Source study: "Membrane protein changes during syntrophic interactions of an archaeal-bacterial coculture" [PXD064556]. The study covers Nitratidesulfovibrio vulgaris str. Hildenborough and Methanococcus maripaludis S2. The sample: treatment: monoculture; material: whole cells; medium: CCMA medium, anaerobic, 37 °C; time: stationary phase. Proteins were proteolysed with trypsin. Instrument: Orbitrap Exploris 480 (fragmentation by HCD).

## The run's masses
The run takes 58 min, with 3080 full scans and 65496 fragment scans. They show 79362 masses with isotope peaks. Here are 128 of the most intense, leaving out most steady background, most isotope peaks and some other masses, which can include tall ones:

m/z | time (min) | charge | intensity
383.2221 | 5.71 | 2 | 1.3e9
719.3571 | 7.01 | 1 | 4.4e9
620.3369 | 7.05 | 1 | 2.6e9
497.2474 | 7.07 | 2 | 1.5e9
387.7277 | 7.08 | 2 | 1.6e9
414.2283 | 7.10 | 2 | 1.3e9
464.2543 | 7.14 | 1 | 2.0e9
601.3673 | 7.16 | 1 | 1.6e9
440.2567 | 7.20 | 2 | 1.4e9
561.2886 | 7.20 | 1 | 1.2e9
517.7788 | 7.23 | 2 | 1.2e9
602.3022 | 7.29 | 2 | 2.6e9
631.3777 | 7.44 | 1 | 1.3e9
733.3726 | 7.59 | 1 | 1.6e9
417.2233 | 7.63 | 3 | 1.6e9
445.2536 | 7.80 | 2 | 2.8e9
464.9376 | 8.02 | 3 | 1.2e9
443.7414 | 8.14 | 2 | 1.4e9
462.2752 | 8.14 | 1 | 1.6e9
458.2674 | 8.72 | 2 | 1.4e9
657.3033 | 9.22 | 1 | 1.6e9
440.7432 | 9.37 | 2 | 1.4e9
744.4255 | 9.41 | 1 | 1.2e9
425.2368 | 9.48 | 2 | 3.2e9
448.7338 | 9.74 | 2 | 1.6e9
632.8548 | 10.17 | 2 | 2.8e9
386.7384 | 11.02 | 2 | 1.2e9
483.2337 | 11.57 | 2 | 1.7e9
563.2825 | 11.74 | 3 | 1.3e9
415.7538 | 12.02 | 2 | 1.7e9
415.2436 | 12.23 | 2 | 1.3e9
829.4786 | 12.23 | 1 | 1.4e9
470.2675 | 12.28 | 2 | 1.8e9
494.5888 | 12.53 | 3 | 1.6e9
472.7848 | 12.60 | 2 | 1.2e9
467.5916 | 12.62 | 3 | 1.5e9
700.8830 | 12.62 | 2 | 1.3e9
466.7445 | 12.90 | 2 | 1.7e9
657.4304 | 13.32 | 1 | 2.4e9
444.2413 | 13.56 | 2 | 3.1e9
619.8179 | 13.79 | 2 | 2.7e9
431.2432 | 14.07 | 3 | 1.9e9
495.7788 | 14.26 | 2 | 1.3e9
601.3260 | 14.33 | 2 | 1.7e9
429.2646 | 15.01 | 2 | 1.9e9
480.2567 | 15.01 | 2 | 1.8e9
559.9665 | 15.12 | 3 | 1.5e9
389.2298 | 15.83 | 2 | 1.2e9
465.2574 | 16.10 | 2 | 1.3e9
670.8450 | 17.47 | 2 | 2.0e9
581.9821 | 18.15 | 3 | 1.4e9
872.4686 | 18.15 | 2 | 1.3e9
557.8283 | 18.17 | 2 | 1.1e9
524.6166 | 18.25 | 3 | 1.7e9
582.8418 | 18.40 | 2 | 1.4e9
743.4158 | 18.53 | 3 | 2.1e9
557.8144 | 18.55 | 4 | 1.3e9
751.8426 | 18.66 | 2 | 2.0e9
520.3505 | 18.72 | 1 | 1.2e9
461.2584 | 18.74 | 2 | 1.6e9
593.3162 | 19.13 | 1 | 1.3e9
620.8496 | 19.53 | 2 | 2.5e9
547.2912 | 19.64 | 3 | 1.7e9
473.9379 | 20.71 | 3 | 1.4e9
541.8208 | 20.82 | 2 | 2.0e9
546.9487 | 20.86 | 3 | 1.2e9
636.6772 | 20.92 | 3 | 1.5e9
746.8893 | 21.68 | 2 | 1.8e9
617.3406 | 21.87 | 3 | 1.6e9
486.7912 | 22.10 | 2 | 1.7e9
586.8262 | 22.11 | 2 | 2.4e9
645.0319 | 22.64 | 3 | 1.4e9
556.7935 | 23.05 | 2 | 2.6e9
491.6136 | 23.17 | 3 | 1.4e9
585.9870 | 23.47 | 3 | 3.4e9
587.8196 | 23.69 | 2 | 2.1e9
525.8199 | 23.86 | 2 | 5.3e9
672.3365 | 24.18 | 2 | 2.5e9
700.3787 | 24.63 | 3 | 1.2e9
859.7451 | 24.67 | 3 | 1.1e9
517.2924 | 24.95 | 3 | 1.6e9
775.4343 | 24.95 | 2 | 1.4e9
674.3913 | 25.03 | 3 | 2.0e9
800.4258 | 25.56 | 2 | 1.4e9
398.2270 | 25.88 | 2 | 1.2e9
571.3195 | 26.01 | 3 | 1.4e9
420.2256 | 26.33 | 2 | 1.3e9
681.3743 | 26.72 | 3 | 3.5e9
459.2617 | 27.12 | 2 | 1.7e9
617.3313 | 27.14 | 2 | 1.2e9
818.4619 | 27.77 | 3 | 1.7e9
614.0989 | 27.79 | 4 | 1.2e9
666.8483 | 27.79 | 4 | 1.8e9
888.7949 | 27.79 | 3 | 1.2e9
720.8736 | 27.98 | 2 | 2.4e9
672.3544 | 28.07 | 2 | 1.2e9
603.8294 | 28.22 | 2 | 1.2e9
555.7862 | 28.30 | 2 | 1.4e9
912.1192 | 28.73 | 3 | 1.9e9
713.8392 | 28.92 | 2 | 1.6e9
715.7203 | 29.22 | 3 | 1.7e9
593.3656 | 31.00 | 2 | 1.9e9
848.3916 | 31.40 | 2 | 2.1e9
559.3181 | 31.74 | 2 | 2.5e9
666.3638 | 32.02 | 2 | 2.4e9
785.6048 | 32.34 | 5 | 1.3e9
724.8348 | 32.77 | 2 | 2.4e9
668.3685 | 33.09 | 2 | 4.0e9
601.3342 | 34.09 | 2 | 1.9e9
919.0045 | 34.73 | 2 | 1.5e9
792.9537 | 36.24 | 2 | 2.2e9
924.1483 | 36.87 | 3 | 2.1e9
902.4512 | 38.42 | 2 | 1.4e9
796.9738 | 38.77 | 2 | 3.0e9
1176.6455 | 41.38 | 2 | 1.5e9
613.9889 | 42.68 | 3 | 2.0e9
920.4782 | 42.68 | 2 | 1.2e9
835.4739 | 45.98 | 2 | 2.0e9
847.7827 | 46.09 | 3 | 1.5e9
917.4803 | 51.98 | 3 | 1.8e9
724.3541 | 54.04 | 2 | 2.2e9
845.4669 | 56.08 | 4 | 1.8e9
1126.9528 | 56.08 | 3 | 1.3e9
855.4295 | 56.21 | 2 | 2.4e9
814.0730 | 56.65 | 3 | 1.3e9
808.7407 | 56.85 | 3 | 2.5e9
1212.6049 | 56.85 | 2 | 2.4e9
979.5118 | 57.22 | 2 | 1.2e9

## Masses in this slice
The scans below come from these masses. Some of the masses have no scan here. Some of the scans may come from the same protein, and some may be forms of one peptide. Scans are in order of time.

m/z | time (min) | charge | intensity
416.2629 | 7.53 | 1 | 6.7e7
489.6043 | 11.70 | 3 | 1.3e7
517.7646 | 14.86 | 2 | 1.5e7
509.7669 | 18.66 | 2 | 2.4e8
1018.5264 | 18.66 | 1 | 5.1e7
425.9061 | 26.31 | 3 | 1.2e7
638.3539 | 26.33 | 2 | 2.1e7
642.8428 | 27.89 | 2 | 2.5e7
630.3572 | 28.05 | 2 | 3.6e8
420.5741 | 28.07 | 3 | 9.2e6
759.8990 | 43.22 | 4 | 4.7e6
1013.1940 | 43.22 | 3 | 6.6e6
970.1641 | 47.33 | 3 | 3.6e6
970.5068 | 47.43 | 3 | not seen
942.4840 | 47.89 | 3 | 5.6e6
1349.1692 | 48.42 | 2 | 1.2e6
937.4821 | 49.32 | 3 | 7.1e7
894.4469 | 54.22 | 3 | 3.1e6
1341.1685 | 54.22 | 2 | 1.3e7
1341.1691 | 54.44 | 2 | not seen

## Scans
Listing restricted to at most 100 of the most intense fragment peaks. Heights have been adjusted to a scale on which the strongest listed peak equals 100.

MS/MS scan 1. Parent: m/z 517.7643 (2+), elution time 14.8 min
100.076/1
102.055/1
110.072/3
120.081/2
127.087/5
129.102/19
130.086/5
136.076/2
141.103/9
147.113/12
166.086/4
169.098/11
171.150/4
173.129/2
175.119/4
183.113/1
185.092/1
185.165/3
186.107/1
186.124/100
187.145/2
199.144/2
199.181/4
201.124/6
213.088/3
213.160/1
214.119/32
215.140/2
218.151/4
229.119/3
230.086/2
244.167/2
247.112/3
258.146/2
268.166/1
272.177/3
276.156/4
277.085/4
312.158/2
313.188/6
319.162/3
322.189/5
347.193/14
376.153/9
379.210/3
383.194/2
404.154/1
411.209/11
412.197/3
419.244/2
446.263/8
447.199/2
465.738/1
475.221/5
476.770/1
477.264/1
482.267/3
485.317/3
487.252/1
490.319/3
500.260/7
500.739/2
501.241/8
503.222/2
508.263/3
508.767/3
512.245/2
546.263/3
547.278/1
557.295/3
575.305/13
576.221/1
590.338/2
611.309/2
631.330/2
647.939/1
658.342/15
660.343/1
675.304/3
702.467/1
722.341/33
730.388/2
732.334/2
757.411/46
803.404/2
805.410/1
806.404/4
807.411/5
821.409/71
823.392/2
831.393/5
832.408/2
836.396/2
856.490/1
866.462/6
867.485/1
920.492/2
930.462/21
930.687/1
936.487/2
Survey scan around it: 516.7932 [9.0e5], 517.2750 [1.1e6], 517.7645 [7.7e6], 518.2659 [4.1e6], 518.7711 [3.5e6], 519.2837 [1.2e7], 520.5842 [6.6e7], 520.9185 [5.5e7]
Annotated peaks: 147.113 y1 | 276.156 y2 | 347.193 y3 | 446.263 y4 | 575.305 y5 | 722.341 y6 | 821.409 y7 | 411.209 y7^2 | 214.119 b2 | 313.188 b3 | 129.102 y1-H2O | 130.086 y1-NH3 | 258.146 y2-H2O | 557.295 y5-H2O | 658.342 y6-CH4SO | 757.411 y7-CH4SO | 803.404 y7-H2O | 379.210 y7-CH4SO^2 | 186.124 a2 | 171.150 int. VV-CO | 199.144 int. VV | 201.124 int. EV-CO | 229.119 int. EV | 247.112 int. VM(ox) | 277.085 int. M(ox)E | 376.153 int. VM(ox)E | 475.221 int. VVM(ox)E | 102.055 immonium E
Best hit: NVVM(ox)EVAEK
Posterior probability: 0.99
Alternative assignments: none

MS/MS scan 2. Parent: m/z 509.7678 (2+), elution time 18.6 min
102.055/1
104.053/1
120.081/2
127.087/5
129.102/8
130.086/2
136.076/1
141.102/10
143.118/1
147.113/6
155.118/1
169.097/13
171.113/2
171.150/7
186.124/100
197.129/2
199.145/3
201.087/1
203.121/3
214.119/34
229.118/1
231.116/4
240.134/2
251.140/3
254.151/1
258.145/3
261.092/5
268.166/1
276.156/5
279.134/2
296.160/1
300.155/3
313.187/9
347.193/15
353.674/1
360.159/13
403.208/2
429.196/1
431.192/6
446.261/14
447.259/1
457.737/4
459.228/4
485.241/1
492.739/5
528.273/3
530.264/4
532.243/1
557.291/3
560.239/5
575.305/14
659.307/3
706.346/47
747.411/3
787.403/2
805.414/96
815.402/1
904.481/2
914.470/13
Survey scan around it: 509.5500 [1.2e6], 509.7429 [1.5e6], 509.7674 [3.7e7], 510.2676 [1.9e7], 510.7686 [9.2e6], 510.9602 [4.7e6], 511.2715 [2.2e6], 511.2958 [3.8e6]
Compared with scan 1, this peptide measures about 15.99 Da lighter. Recurring here: that scan's b2, b3, y1, y2, y3, y4 and y5. Shifted by that mass, divided by the ion's charge: scan 1's y6 to 706.346, y7 to 805.414, y7^2 to 403.208.
Annotated peaks: 147.113 y1 | 276.156 y2 | 347.193 y3 | 446.261 y4 | 575.305 y5 | 706.346 y6 | 353.674 y6^2 | 805.414 y7 | 403.208 y7^2 | 904.481 y8 | 214.119 b2 | 313.187 b3 | 129.102 y1-H2O | 130.086 y1-NH3 | 258.145 y2-H2O | 557.291 y5-H2O | 787.403 y7-H2O | 296.160 b3-NH3 | 186.124 a2 | 143.118 int. VA-CO | 171.113 int. VA | 171.150 int. VV-CO | 199.145 int. VV | 201.087 int. AE | 203.121 int. VM-CO | 229.118 int. EV | 231.116 int. VM | 261.092 int. ME | 300.155 int. EVA | 360.159 int. VME | 429.196 int. EVAE | 459.228 int. VVME | 102.055 immonium E | 104.053 immonium M
Best hit: NVVMEVAEK
Posterior probability: 0.99
Alternative assignments: none

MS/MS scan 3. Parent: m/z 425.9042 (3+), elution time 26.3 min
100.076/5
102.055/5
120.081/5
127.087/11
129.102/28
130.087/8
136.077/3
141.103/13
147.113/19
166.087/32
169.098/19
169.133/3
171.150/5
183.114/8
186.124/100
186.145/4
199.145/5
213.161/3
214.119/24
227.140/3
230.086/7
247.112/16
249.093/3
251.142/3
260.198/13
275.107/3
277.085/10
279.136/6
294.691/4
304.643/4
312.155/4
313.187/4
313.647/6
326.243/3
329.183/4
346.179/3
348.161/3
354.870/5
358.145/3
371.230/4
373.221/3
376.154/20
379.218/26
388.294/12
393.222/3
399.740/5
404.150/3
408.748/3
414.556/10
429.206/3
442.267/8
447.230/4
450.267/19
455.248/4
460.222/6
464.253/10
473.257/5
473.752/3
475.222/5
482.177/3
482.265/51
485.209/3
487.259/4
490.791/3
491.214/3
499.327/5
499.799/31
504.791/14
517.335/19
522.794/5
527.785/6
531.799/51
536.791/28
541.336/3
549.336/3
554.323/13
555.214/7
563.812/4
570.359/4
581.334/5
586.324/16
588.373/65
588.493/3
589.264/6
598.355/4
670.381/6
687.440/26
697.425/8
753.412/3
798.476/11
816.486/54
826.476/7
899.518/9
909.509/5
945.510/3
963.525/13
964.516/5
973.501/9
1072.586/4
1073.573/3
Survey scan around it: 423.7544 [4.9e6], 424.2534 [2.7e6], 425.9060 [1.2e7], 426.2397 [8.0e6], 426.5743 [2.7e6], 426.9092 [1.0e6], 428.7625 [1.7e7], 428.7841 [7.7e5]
Against scan 1, this peptide measures about 241.18 Da heavier. Recurring here: scan 1's b2, b3 and y1. Shifted by that mass: scan 1's y2 to 517.335 (y4 here), y3 to 588.373 (y5 here), y4 to 687.440 (y6 here), y5 to 816.486 (y7 here), y6 to 963.525 (y8 here).
Annotated peaks: 147.113 y1 | 260.198 y2 | 388.294 y3 | 517.335 y4 | 588.373 y5 | 294.691 y5^2 | 687.440 y6 | 816.486 y7 | 408.748 y7^2 | 963.525 y8 | 482.265 y8^2 | 531.799 y9^2 | 354.870 y9^3 | 581.334 y10^2 | 214.119 b2 | 313.187 b3 | 460.222 b4 | 589.264 b5 | 129.102 y1-H2O | 130.087 y1-NH3 | 499.327 y4-H2O | 570.359 y5-H2O | 798.476 y7-H2O | 399.740 y7-H2O^2 | 899.518 y8-CH4SO | 945.510 y8-H2O | 450.267 y8-CH4SO^2 | 473.257 y8-H2O^2 | 473.752 y8-NH3^2 | 499.799 y9-CH4SO^2 | 522.794 y9-H2O^2 | 549.336 y10-CH4SO^2 | 186.124 a2 | 171.150 int. VV-CO | 199.145 int. VV | 247.112 int. VM(ox) | 249.093 int. M(ox)E-CO | 277.085 int. M(ox)E | 329.183 int. AEK | 346.179 int. VVM(ox) | 358.145 int. VM(ox)E-H2O | 371.230 int. EKI | 376.154 int. VM(ox)E | 442.267 int. AEKI | 475.222 int. VVM(ox)E | 102.055 immonium E
Best hit: NVVM(ox)EVAEKIK
Posterior probability: 0.99
Alternative assignments: none

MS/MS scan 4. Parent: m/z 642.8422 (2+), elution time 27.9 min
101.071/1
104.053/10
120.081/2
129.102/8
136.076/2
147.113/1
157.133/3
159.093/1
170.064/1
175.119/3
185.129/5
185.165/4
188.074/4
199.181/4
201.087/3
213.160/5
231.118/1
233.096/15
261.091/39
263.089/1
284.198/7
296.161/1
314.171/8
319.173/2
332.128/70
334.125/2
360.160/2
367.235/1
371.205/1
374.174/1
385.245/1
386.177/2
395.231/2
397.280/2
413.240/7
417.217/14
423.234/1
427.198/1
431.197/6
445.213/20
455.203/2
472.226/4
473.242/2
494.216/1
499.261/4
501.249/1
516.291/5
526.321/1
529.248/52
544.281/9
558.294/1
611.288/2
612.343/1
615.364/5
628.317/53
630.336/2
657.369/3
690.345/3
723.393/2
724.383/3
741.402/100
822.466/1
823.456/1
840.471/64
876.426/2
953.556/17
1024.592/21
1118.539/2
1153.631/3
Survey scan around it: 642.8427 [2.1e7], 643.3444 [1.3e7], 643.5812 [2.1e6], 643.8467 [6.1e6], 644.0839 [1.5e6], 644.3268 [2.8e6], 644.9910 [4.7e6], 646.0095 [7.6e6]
Annotated peaks: 175.119 y1 | 319.173 y3 | 472.226 y4 | 529.248 y5 | 628.317 y6 | 741.402 y7 | 371.205 y7^2 | 840.471 y8 | 953.556 y9 | 1024.592 y10 | 1153.631 y11 | 261.091 b2 | 332.128 b3 | 445.213 b4 | 544.281 b5 | 657.369 b6 | 455.203 y4-NH3 | 611.288 y6-NH3 | 723.393 y7-H2O | 822.466 y8-H2O | 427.198 b4-H2O | 233.096 a2 | 417.217 a4 | 157.133 int. AL-CO | 185.129 int. AL | 185.165 int. LV-CO | 201.087 int. EA | 213.160 int. LV | 284.198 int. ALV | 296.161 int. EAL-H2O | 314.171 int. EAL | 397.280 int. ALVL | 413.240 int. EALV | 423.234 int. LVGH(ox) | 104.053 immonium M
Best hit: MEALVLVGH(ox)GSR
Posterior probability: 0.90
Alternative assignments: none

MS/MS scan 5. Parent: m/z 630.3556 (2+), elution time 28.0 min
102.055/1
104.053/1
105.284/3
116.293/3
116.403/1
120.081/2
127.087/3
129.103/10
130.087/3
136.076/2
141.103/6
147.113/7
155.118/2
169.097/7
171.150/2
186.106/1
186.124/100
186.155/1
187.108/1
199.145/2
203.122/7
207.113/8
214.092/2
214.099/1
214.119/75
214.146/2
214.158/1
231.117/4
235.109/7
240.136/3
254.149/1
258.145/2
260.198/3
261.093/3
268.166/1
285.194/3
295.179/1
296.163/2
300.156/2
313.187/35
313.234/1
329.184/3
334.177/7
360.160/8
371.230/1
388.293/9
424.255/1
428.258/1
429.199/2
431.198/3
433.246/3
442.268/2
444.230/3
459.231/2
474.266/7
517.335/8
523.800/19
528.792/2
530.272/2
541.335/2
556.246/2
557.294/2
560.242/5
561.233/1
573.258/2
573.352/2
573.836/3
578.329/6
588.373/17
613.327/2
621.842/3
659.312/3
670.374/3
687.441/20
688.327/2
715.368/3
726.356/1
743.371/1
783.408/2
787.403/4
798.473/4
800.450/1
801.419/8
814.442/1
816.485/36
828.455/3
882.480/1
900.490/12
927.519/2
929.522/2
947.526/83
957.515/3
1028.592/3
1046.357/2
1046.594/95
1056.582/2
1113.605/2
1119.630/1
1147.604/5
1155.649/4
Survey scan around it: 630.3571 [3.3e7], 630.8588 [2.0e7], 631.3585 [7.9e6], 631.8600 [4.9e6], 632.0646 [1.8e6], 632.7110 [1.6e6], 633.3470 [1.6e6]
Compared with scan 3, the neutral mass is about 15.99 Da lighter. Recurring here: scan 3's b3, y1, y2, y3, y4, y5, y6 and y7. Shifted by that mass, divided by the ion's charge: that scan's b4 to 444.230, y8 to 947.526, y8^2 to 474.266, y9^2 to 523.800.
Annotated peaks: 147.113 y1 | 260.198 y2 | 388.293 y3 | 517.335 y4 | 588.373 y5 | 687.441 y6 | 816.485 y7 | 947.526 y8 | 474.266 y8^2 | 1046.594 y9 | 523.800 y9^2 | 214.119 b2 | 313.187 b3 | 444.230 b4 | 743.371 b7 | 1113.605 b10 | 129.103 y1-H2O | 130.087 y1-NH3 | 798.473 y7-H2O | 929.522 y8-H2O | 1028.592 y9-H2O | 295.179 b3-H2O | 296.163 b3-NH3 | 556.246 b5-NH3 | 726.356 b7-NH3 | 186.124 a2 | 285.194 a3 | 621.842 parent-NH3^2 | 171.150 int. VV-CO | 199.145 int. VV | 203.122 int. VM-CO | 231.117 int. VM | 240.136 int. EK-H2O | 258.145 int. EK | 261.093 int. ME | 300.156 int. EVA | 329.184 int. AEK | 360.160 int. VME | 371.230 int. EKI | 429.199 int. EVAE | 431.198 int. MEVA | 442.268 int. AEKI | 459.231 int. VVME | 102.055 immonium E | 104.053 immonium M
Best hit: NVVMEVAEKIK
Posterior probability: 0.99
Alternative assignments: none

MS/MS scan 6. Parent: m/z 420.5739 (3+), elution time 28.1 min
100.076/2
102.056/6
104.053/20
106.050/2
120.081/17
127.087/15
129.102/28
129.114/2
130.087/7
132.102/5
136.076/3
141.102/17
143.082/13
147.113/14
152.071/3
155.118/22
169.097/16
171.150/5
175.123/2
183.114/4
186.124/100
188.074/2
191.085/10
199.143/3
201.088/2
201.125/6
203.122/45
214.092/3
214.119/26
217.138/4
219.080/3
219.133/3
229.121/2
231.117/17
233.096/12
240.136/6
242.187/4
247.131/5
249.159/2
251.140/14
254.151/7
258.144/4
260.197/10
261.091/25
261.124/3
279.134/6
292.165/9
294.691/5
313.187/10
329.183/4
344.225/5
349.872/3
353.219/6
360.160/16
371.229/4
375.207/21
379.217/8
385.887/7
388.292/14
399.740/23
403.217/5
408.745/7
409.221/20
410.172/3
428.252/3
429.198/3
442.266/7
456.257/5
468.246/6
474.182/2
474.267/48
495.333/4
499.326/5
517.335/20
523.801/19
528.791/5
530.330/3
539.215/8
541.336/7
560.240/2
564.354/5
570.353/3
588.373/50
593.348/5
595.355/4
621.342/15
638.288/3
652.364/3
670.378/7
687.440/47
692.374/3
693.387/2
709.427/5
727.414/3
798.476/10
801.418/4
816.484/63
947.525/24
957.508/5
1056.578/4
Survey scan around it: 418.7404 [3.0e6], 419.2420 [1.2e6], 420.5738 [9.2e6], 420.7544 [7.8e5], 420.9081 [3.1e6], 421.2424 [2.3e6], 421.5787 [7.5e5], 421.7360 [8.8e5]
Same neutral mass as scan 5, in a different charge state and at about the same time. Shared peaks include that scan's y3, y4, y5, y6, y7, y8, y8^2 and y9^2.
Annotated peaks: 147.113 y1 | 260.197 y2 | 388.292 y3 | 517.335 y4 | 588.373 y5 | 294.691 y5^2 | 687.440 y6 | 344.225 y6^2 | 816.484 y7 | 408.745 y7^2 | 947.525 y8 | 474.267 y8^2 | 523.801 y9^2 | 214.119 b2 | 313.187 b3 | 129.102 y1-H2O | 130.087 y1-NH3 | 242.187 y2-H2O | 499.326 y4-H2O | 798.476 y7-H2O | 399.740 y7-H2O^2 | 186.124 a2 | 171.150 int. VV-CO | 199.143 int. VV | 201.088 int. AE | 201.125 int. EV-CO | 203.122 int. VM-CO | 229.121 int. EV | 231.117 int. VM | 233.096 int. ME-CO | 240.136 int. EK-H2O | 258.144 int. EK | 261.091 int. ME | 329.183 int. AEK | 353.219 int. EKI-H2O | 360.160 int. VME | 371.229 int. EKI | 428.252 int. VAEK | 429.198 int. EVAE | 442.266 int. AEKI | 102.056 immonium E | 104.053 immonium M
Best hit: NVVMEVAEKIK
Posterior probability: 0.99
Alternative assignments: none

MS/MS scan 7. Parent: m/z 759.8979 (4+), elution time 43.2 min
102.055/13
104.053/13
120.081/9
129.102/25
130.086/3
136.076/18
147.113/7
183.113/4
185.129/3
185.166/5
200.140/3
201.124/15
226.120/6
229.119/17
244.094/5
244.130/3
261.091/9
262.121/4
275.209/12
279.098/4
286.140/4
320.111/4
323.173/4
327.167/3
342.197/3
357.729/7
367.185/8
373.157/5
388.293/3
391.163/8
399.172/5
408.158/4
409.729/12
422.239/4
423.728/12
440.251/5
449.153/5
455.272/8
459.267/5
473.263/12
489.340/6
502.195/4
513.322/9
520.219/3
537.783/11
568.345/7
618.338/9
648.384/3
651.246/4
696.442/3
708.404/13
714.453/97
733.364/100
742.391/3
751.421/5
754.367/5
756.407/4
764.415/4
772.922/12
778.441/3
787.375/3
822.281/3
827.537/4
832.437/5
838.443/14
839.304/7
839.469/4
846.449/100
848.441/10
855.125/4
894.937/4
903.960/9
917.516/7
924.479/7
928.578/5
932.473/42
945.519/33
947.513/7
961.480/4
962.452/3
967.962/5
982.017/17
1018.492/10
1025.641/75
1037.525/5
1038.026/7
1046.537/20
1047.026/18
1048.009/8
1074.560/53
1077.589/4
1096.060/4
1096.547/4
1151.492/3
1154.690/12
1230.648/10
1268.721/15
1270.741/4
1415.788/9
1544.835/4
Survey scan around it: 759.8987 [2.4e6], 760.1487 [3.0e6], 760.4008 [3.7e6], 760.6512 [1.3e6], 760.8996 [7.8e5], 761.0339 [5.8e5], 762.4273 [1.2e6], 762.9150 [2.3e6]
Annotated peaks: 147.113 y1 | 275.209 y2 | 388.293 y3 | 489.340 y4 | 714.453 y6 | 357.729 y6^2 | 827.537 y7 | 928.578 y8 | 1025.641 y9 | 513.322 y9^2 | 1154.690 y10 | 1268.721 y11 | 1415.788 y12 | 708.404 y12^2 | 1544.835 y13 | 772.922 y13^2 | 838.443 y14^2 | 903.960 y15^2 | 932.473 y16^2 | 982.017 y17^2 | 1046.537 y18^2 | 1096.060 y19^2 | 455.272 b4 | 618.338 b5 | 733.364 b6 | 367.185 b6^2 | 846.449 b7 | 423.728 b7^2 | 945.519 b8 | 473.263 b8^2 | 1074.560 b9 | 537.783 b9^2 | 1230.648 b11 | 129.102 y1-H2O | 130.086 y1-NH3 | 696.442 y6-H2O | 764.415 y13-NH3^2 | 1037.525 y18-H2O^2 | 1038.026 y18-NH3^2 | 201.124 int. DI-CO | 226.120 int. PQ | 229.119 int. DI | 244.094 int. NE | 261.091 int. ME | 262.121 int. FN | 279.098 int. YD | 286.140 int. EVG | 320.111 int. GMM | 327.167 int. PQT | 391.163 int. EFN | 408.158 int. MEF | 440.251 int. TIPQ | 449.153 int. GMME | 568.345 int. PQTIK | 102.055 immonium E | 104.053 immonium M | 120.081 immonium F | 136.076 immonium Y
Best hit: ARNIYDIVEVGMMEFNEPTIPQTIKK
Posterior probability: 0.99
Alternative assignments: none

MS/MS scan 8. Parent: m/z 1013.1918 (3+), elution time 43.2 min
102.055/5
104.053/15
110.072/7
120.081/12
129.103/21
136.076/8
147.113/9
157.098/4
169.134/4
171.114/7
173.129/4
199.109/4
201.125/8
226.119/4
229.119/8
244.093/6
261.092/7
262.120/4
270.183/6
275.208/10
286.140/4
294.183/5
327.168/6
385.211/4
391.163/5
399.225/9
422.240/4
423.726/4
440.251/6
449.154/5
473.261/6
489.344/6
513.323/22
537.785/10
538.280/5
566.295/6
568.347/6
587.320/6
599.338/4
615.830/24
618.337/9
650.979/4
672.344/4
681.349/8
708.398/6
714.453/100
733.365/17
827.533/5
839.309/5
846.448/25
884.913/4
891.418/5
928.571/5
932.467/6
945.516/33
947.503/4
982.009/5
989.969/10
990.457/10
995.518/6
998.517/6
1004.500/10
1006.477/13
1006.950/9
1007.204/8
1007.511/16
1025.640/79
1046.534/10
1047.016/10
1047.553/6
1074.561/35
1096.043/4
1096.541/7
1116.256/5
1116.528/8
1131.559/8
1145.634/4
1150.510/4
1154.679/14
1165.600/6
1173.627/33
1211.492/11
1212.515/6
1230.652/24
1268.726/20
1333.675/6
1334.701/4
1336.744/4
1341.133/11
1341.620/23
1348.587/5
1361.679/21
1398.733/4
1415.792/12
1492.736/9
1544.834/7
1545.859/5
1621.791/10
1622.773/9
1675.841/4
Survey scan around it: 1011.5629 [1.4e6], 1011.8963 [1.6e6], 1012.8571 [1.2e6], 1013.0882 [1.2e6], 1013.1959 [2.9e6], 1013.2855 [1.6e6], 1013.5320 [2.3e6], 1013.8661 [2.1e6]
Annotated peaks: 147.113 y1 | 275.208 y2 | 489.344 y4 | 714.453 y6 | 827.533 y7 | 1025.640 y9 | 513.323 y9^2 | 1154.679 y10 | 1268.726 y11 | 1415.792 y12 | 708.398 y12^2 | 1544.834 y13 | 932.467 y16^2 | 982.009 y17^2 | 1046.534 y18^2 | 618.337 b5 | 733.365 b6 | 846.448 b7 | 423.726 b7^2 | 945.516 b8 | 473.261 b8^2 | 1074.561 b9 | 537.785 b9^2 | 1173.627 b10 | 587.320 b10^2 | 1230.652 b11 | 615.830 b11^2 | 1361.679 b12 | 681.349 b12^2 | 1492.736 b13 | 1621.791 b14 | 1006.477 b17^2 | 129.103 y1-H2O | 672.344 b12-H2O^2 | 1145.634 a10 | 157.098 int. VG | 171.114 int. PT-CO | 199.109 int. PT | 201.125 int. DI-CO | 226.119 int. PQ | 229.119 int. DI | 244.093 int. NE | 261.092 int. ME | 262.120 int. FN | 286.140 int. EVG | 327.168 int. PQT | 385.211 int. VEVG | 391.163 int. EFN | 440.251 int. TIPQ | 449.154 int. GMME | 568.347 int. PQTIK | 102.055 immonium E | 104.053 immonium M | 120.081 immonium F | 136.076 immonium Y
Best hit: ARNIYDIVEVGMMEFNEPTIPQTIKK selected as M+1
Posterior probability: 0.90
Alternative assignments: none

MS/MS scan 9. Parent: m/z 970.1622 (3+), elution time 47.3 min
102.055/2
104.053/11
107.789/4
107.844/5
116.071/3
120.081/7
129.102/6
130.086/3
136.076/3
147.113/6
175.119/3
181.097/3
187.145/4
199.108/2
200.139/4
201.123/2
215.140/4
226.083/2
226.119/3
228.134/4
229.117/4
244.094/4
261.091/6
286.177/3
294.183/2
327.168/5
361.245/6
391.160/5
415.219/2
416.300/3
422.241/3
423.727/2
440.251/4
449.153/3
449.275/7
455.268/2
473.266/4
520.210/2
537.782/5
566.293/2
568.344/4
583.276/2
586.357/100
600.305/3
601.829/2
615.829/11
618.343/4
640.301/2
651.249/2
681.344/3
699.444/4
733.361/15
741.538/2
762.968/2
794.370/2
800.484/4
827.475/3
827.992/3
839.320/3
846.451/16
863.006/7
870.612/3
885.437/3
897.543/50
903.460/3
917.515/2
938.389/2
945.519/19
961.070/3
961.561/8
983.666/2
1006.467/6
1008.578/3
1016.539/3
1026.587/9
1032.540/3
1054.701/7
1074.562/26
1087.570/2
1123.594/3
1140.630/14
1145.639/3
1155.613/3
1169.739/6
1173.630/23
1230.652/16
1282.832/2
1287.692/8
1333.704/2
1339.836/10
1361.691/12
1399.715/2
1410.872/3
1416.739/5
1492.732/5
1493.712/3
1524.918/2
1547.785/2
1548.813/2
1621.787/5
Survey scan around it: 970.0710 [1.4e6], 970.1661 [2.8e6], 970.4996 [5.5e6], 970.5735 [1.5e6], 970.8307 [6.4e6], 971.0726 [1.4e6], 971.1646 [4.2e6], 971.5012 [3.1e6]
Compared with scan 7, this peptide measures about 128.10 Da lighter. Recurring here: that scan's b7, b7^2, b8, b8^2, b9, b9^2, b11 and y1. Moved by the same mass: scan 7's y4 to 361.245 (y3 here), y6 to 586.357 (y5 here), y7 to 699.444 (y6 here), y8 to 800.484 (y7 here), y9 to 897.543 (y8 here).
Annotated peaks: 147.113 y1 | 361.245 y3 | 586.357 y5 | 699.444 y6 | 800.484 y7 | 897.543 y8 | 449.275 y8^2 | 1026.587 y9 | 1140.630 y10 | 1287.692 y11 | 1416.739 y12 | 1547.785 y13 | 455.268 b4 | 618.343 b5 | 733.361 b6 | 846.451 b7 | 423.727 b7^2 | 945.519 b8 | 473.266 b8^2 | 1074.562 b9 | 537.782 b9^2 | 1173.630 b10 | 1230.652 b11 | 615.829 b11^2 | 1361.691 b12 | 681.344 b12^2 | 1492.732 b13 | 1621.787 b14 | 1006.467 b17^2 | 129.102 y1-H2O | 130.086 y1-NH3 | 568.344 y5-H2O | 1008.578 y9-H2O | 1123.594 y10-NH3 | 1399.715 y12-NH3 | 415.219 b7-NH3^2 | 1155.613 b10-H2O | 1145.639 a10 | 1333.704 a12 | 181.097 int. PT-H2O | 187.145 int. TI-CO | 199.108 int. PT | 200.139 int. NI-CO | 201.123 int. DI-CO | 215.140 int. TI | 226.083 int. NE-H2O | 226.119 int. PQ | 228.134 int. NI | 229.117 int. DI | 244.094 int. NE | 261.091 int. ME | 327.168 int. PQT | 391.160 int. EFN | 440.251 int. TIPQ | 449.153 int. GMME | 102.055 immonium E | 104.053 immonium M | 120.081 immonium F | 136.076 immonium Y
Best hit: ARNIYDIVEVGMMEFNEPTIPQTIK
Posterior probability: 0.99
Alternative assignments: none

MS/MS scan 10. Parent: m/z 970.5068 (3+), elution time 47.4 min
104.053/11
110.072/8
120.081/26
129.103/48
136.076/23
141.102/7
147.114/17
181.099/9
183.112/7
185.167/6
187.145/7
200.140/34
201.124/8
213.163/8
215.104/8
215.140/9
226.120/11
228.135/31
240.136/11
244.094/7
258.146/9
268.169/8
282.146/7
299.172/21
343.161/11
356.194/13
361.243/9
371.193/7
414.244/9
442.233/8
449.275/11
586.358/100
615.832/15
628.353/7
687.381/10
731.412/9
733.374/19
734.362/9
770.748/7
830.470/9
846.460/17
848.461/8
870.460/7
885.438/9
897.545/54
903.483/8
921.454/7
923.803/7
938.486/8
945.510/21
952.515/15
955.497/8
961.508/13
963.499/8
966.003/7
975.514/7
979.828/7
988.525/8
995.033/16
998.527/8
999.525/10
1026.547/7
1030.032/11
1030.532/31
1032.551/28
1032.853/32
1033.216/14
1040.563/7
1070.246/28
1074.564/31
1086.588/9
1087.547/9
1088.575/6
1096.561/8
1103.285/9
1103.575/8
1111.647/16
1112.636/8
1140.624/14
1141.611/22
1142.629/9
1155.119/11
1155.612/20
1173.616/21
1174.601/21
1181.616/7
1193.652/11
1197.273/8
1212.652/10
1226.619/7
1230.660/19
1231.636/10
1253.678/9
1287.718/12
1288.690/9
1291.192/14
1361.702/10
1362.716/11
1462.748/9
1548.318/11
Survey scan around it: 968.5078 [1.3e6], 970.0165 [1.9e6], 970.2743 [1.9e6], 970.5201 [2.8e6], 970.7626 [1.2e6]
Annotated peaks: 147.114 y1 | 361.243 y3 | 586.358 y5 | 897.545 y8 | 449.275 y8^2 | 1140.624 y10 | 1287.718 y11 | 1088.575 y19^2 | 228.135 b4^2 | 733.374 b6 | 846.460 b7 | 945.510 b8 | 1074.564 b9 | 1173.616 b10 | 1230.660 b11 | 615.832 b11^2 | 1361.702 b12 | 129.103 y1-H2O | 1155.612 b10-H2O | 1212.652 b11-H2O | 104.053 immonium M | 120.081 immonium F | 136.076 immonium Y | 1362.716 b12 M+1
Best hit: ARNIYDIVEVGMMEFNEPTIPQTIK selected as M+1
Posterior probability: 0.75
Alternative assignments: ARNIYDIVEVGMMEFN(deam)EPTIPQTIK 0.15

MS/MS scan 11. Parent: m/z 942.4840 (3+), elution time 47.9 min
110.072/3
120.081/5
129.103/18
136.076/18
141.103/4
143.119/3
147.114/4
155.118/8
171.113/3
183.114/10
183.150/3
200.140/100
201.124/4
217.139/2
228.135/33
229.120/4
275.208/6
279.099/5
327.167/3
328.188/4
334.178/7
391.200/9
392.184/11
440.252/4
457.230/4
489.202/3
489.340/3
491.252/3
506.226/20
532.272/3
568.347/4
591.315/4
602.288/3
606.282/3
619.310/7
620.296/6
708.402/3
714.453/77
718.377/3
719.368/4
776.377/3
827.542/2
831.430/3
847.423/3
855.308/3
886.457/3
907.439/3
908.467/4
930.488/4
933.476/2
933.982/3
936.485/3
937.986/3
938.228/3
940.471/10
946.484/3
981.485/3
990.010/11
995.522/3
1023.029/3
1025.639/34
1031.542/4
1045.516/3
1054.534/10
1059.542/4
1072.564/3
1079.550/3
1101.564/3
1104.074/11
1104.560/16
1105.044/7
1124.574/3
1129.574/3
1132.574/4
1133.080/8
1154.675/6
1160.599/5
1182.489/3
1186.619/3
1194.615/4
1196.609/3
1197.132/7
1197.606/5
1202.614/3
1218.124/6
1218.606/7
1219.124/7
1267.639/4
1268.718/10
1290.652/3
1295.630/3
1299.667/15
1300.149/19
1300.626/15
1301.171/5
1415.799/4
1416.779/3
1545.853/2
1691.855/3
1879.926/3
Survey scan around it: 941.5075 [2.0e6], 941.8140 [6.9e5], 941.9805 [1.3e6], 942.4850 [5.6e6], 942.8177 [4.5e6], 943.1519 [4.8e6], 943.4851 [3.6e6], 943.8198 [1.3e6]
Against scan 7, the neutral mass is about 211.13 Da lighter. Recurring here: scan 7's y4, y6, y7, y9, y10, y11, y12 and y12^2.
Annotated peaks: 147.114 y1 | 275.208 y2 | 489.340 y4 | 714.453 y6 | 827.542 y7 | 1025.639 y9 | 1154.675 y10 | 1268.718 y11 | 1415.799 y12 | 708.402 y12^2 | 1691.855 y14 | 1879.926 y16 | 940.471 y16^2 | 990.010 y17^2 | 1054.534 y18^2 | 1104.074 y19^2 | 1160.599 y20^2 | 1218.124 y21^2 | 1299.667 y22^2 | 228.135 b2 | 391.200 b3 | 506.226 b4 | 619.310 b5 | 718.377 b6 | 847.423 b7 | 946.484 b8 | 129.103 y1-H2O | 908.467 y16-CH4SO^2 | 981.485 y17-NH3^2 | 1045.516 y18-H2O^2 | 1290.652 y22-H2O^2 | 489.202 b4-NH3 | 602.288 b5-NH3 | 200.140 a2 | 591.315 a5 | 936.485 parent-H2O^3 | 201.124 int. DI-CO | 229.120 int. DI | 279.099 int. YD | 327.167 int. PQT | 328.188 int. DIV | 392.184 int. IYD | 440.252 int. TIPQ | 457.230 int. DIVE | 491.252 int. YDIV | 568.347 int. PQTIK | 120.081 immonium F | 136.076 immonium Y
Best hit: NIYDIVEVGMM(ox)EFNEPTIPQTIKK
Posterior probability: 0.65
Alternative assignments: NIYDIVEVGM(ox)MEFNEPTIPQTIKK 0.35
Likely interfering peptide: AVYVKFEISQELEEKTAEVVANAEK (3+), giving 171.113 b2 | 334.178 b3 | 532.272 y5 | 930.488 y9 | 1031.542 y10

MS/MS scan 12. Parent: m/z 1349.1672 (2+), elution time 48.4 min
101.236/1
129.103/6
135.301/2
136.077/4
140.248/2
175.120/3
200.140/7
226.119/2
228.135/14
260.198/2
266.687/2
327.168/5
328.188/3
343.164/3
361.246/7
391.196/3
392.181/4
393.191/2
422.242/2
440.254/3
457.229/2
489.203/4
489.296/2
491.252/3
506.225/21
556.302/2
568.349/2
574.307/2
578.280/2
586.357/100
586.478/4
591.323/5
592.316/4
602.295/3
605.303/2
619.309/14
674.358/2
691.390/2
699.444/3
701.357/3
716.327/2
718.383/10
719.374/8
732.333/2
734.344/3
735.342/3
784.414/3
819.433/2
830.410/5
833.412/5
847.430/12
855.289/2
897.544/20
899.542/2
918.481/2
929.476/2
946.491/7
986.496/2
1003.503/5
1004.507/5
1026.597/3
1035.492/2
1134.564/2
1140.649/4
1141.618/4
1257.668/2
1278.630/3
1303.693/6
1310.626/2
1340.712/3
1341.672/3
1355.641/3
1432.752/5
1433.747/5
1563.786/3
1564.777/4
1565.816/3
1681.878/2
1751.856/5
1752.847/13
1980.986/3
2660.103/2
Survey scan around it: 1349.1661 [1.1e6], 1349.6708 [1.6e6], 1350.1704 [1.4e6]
Against scan 9, this peptide measures about 211.14 Da lighter. Shared peaks include scan 9's y3, y5, y6, y8 and y9.
Annotated peaks: 260.198 y2 | 361.246 y3 | 489.296 y4 | 586.357 y5 | 699.444 y6 | 897.544 y8 | 1026.597 y9 | 1563.786 y13 | 1751.856 y15 | 228.135 b2 | 391.196 b3 | 506.225 b4 | 619.309 b5 | 718.383 b6 | 847.430 b7 | 946.491 b8 | 1003.503 b9 | 1134.564 b10 | 129.103 y1-H2O | 568.349 y5-H2O | 489.203 b4-NH3 | 701.357 b6-NH3 | 929.476 b8-NH3 | 986.496 b9-NH3 | 200.140 a2 | 819.433 a7 | 226.119 int. PQ | 327.168 int. PQT | 328.188 int. DIV | 392.181 int. IYD | 440.254 int. TIPQ | 457.229 int. DIVE | 491.252 int. YDIV | 136.077 immonium Y | 1004.507 b9 M+1 | 1564.777 y13 M+1
Best hit: NIYDIVEVGMM(ox)EFNEPTIPQTIK
Posterior probability: 0.98
Alternative assignments: none

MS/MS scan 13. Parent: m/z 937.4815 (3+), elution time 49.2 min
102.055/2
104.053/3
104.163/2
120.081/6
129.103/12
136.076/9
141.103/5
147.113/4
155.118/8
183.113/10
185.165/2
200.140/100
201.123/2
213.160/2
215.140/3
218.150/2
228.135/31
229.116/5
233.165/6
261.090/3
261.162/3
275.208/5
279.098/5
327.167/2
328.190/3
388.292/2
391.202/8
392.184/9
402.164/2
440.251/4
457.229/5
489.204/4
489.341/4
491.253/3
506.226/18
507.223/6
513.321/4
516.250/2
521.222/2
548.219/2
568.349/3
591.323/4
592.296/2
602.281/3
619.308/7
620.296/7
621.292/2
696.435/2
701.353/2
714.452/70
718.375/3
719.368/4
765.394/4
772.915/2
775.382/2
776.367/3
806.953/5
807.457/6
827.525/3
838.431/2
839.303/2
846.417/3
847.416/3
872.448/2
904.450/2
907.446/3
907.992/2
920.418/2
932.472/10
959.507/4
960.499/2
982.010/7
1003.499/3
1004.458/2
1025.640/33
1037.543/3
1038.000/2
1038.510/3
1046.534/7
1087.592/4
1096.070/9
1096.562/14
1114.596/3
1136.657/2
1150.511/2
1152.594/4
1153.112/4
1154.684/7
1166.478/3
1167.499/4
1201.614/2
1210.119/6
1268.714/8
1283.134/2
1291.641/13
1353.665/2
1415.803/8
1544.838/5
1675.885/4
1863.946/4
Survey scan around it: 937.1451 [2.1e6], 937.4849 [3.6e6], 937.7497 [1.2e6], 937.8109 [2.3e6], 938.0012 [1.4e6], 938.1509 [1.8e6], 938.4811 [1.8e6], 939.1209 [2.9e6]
Annotated peaks: 147.113 y1 | 275.208 y2 | 388.292 y3 | 489.341 y4 | 714.452 y6 | 827.525 y7 | 1025.640 y9 | 513.321 y9^2 | 1154.684 y10 | 1268.714 y11 | 1415.803 y12 | 1544.838 y13 | 772.915 y13^2 | 1675.885 y14 | 838.431 y14^2 | 1863.946 y16 | 932.472 y16^2 | 982.010 y17^2 | 1046.534 y18^2 | 1096.070 y19^2 | 1152.594 y20^2 | 1210.119 y21^2 | 1291.641 y22^2 | 228.135 b2 | 391.202 b3 | 506.226 b4 | 619.308 b5 | 718.375 b6 | 847.416 b7 | 1003.499 b9 | 129.103 y1-H2O | 696.435 y6-H2O | 1136.657 y10-H2O | 1038.000 y18-NH3^2 | 1201.614 y21-NH3^2 | 1283.134 y22-NH3^2 | 489.204 b4-NH3 | 602.281 b5-NH3 | 701.353 b6-NH3 | 200.140 a2 | 185.165 int. IV-CO | 213.160 int. IV | 215.140 int. TI | 261.090 int. ME | 279.098 int. YD | 327.167 int. PQT | 392.184 int. IYD | 440.251 int. TIPQ | 457.229 int. DIVE | 491.253 int. YDIV | 568.349 int. PQTIK | 102.055 immonium E | 104.053 immonium M | 120.081 immonium F | 136.076 immonium Y | 1038.510 y18-NH3^2 M+1
Best hit: NIYDIVEVGMMEFNEPTIPQTIKK selected as M+1
Posterior probability: 0.90
Alternative assignments: none

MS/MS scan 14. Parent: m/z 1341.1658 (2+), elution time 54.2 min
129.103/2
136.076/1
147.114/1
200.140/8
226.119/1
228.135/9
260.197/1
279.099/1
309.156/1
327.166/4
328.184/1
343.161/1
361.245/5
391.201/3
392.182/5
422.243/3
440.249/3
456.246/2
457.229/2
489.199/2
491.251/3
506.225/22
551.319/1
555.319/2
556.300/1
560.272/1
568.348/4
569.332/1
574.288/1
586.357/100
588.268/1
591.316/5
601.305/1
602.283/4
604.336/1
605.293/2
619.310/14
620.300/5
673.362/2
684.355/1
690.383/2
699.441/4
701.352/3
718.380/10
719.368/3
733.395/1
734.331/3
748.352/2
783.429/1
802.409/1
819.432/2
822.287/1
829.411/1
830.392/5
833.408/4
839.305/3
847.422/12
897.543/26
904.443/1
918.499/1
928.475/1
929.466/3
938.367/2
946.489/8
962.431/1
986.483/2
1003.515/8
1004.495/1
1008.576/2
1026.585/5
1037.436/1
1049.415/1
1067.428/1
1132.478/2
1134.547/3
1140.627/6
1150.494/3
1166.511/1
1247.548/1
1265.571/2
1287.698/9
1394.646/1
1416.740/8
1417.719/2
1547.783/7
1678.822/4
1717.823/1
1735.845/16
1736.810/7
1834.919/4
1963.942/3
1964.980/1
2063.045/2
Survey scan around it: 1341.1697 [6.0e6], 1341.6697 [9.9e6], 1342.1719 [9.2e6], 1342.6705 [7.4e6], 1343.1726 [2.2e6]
Relative to scan 12, this peptide measures about 16.00 Da lighter. Shared peaks include scan 12's b9, b10, y2, y3, y5, y6, y8 and y9. Moved by the same mass: that scan's y13 to 1547.783, y15 to 1735.845.
Annotated peaks: 147.114 y1 | 260.197 y2 | 361.245 y3 | 586.357 y5 | 699.441 y6 | 897.543 y8 | 1026.585 y9 | 1140.627 y10 | 1287.698 y11 | 1416.740 y12 | 1547.783 y13 | 1678.822 y14 | 1735.845 y15 | 1834.919 y16 | 1963.942 y17 | 228.135 b2 | 391.201 b3 | 506.225 b4 | 619.310 b5 | 718.380 b6 | 847.422 b7 | 946.489 b8 | 1003.515 b9 | 1134.547 b10 | 1394.646 b12 | 129.103 y1-H2O | 568.348 y5-H2O | 569.332 y5-NH3 | 1008.576 y9-H2O | 1717.823 y15-H2O | 489.199 b4-NH3 | 601.305 b5-H2O | 602.283 b5-NH3 | 701.352 b6-NH3 | 829.411 b7-H2O | 830.392 b7-NH3 | 928.475 b8-H2O | 929.466 b8-NH3 | 986.483 b9-NH3 | 200.140 a2 | 591.316 a5 | 690.383 a6 | 819.432 a7 | 918.499 a8 | 226.119 int. PQ | 279.099 int. YD | 309.156 int. PQT-H2O | 327.166 int. PQT | 392.182 int. IYD | 440.249 int. TIPQ | 457.229 int. DIVE | 491.251 int. YDIV | 136.076 immonium Y
Best hit: NIYDIVEVGMMEFNEPTIPQTIK
Posterior probability: 0.99
Alternative assignments: none

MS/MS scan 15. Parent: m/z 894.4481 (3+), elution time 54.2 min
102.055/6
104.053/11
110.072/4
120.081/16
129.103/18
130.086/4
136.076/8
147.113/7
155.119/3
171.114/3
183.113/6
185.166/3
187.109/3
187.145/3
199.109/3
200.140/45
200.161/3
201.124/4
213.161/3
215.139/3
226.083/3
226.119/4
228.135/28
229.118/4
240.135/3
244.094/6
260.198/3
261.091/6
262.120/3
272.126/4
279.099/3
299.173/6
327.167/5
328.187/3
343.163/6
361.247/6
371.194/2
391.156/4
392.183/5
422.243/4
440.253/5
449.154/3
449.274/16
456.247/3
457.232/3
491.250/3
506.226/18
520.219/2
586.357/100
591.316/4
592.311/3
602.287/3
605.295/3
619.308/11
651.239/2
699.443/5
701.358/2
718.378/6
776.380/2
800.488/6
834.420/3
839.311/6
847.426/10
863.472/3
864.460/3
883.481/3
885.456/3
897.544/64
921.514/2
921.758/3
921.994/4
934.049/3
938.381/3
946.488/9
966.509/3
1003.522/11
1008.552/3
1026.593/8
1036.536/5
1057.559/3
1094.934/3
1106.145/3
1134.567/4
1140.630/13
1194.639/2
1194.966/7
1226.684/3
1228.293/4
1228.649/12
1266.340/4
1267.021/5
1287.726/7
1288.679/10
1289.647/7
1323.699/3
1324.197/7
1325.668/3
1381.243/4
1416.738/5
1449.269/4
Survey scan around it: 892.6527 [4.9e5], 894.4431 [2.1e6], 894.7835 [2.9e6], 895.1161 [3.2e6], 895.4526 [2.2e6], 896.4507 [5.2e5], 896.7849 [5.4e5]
The same neutral mass as scan 14, in a different charge state and at about the same time. Recurring here: that scan's y2, y3, y5, y6, y8, y9, y10 and y12.
Annotated peaks: 147.113 y1 | 260.198 y2 | 361.247 y3 | 586.357 y5 | 699.443 y6 | 800.488 y7 | 897.544 y8 | 449.274 y8^2 | 1026.593 y9 | 1140.630 y10 | 1416.738 y12 | 228.135 b2 | 506.226 b4 | 619.308 b5 | 718.378 b6 | 847.426 b7 | 946.488 b8 | 1003.522 b9 | 1134.567 b10 | 129.103 y1-H2O | 130.086 y1-NH3 | 602.287 b5-NH3 | 701.358 b6-NH3 | 200.140 a2 | 591.316 a5 | 171.114 int. PT-CO | 185.166 int. IV-CO | 187.145 int. TI-CO | 199.109 int. PT | 201.124 int. DI-CO | 213.161 int. IV | 215.139 int. TI | 226.083 int. NE-H2O | 226.119 int. PQ | 229.118 int. DI | 244.094 int. NE | 261.091 int. ME | 262.120 int. FN | 279.099 int. YD | 327.167 int. PQT | 328.187 int. DIV | 392.183 int. IYD | 440.253 int. TIPQ | 449.154 int. GMME | 457.232 int. DIVE | 491.250 int. YDIV | 102.055 immonium E | 104.053 immonium M | 120.081 immonium F | 136.076 immonium Y
Best hit: NIYDIVEVGMMEFNEPTIPQTIK
Posterior probability: 0.99
Alternative assignments: none

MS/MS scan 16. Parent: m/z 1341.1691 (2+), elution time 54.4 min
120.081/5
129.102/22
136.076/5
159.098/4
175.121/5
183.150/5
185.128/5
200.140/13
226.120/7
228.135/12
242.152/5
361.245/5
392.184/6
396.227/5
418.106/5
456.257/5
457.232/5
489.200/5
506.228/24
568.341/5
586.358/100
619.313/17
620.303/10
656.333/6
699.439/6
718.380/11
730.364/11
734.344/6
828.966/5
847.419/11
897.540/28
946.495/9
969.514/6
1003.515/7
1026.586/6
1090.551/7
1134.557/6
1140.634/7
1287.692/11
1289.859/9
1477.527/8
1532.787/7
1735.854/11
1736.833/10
Same neutral mass as scan 15, at another charge and at about the same time. Recurring here: scan 15's b9, b10, y3, y5, y6, y8, y9 and y10.
Annotated peaks: 361.245 y3 | 586.358 y5 | 699.439 y6 | 897.540 y8 | 1026.586 y9 | 1140.634 y10 | 1287.692 y11 | 1735.854 y15 | 228.135 b2 | 506.228 b4 | 619.313 b5 | 718.380 b6 | 847.419 b7 | 946.495 b8 | 1003.515 b9 | 1134.557 b10 | 129.102 y1-H2O | 568.341 y5-H2O | 489.200 b4-NH3 | 200.140 a2 | 226.120 int. PQ | 392.184 int. IYD | 457.232 int. DIVE | 120.081 immonium F | 136.076 immonium Y
Best hit: NIYDIVEVGMMEFNEPTIPQTIK
Posterior probability: 0.99
Alternative assignments: none

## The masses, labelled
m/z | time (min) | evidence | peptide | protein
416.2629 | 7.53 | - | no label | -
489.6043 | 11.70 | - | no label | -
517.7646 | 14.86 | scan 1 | NVVM(ox)EVAEK | cbiX
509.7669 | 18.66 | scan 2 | NVVMEVAEK | cbiX
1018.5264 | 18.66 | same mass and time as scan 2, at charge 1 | NVVMEVAEK | cbiX
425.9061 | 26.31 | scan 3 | NVVM(ox)EVAEKIK | cbiX
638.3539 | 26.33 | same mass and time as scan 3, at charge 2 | NVVM(ox)EVAEKIK | cbiX
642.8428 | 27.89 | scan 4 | MEALVLVGH(ox)GSR | cbiX
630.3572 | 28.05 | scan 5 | NVVMEVAEKIK | cbiX
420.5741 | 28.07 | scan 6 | NVVMEVAEKIK | cbiX
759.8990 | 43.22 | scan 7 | ARNIYDIVEVGMMEFNEPTIPQTIKK | cbiX
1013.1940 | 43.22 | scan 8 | ARNIYDIVEVGMMEFNEPTIPQTIKK selected as M+1 | cbiX
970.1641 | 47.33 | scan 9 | ARNIYDIVEVGMMEFNEPTIPQTIK | cbiX
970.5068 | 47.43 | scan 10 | ARNIYDIVEVGMMEFNEPTIPQTIK selected as M+1 (uncertain) | cbiX
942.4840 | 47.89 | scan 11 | NIYDIVEVGMM(ox)EFNEPTIPQTIKK (site uncertain) | cbiX
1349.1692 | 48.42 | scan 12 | NIYDIVEVGMM(ox)EFNEPTIPQTIK | cbiX
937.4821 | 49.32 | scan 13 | NIYDIVEVGMMEFNEPTIPQTIKK selected as M+1 | cbiX
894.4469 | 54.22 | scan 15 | NIYDIVEVGMMEFNEPTIPQTIK | cbiX
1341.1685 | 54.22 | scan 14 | NIYDIVEVGMMEFNEPTIPQTIK | cbiX
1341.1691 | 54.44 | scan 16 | NIYDIVEVGMMEFNEPTIPQTIK | cbiX

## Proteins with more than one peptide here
- Scans 1, 2, 3, 4, 5, 6, 7, 8, 9, 10, 11, 12, 13, 14, 15 and 16: 7 peptides of Sirohydrochlorin cobaltochelatase (cbiX, P61819). These scans cover residues 1-12 and 18-54 of its 144 residues.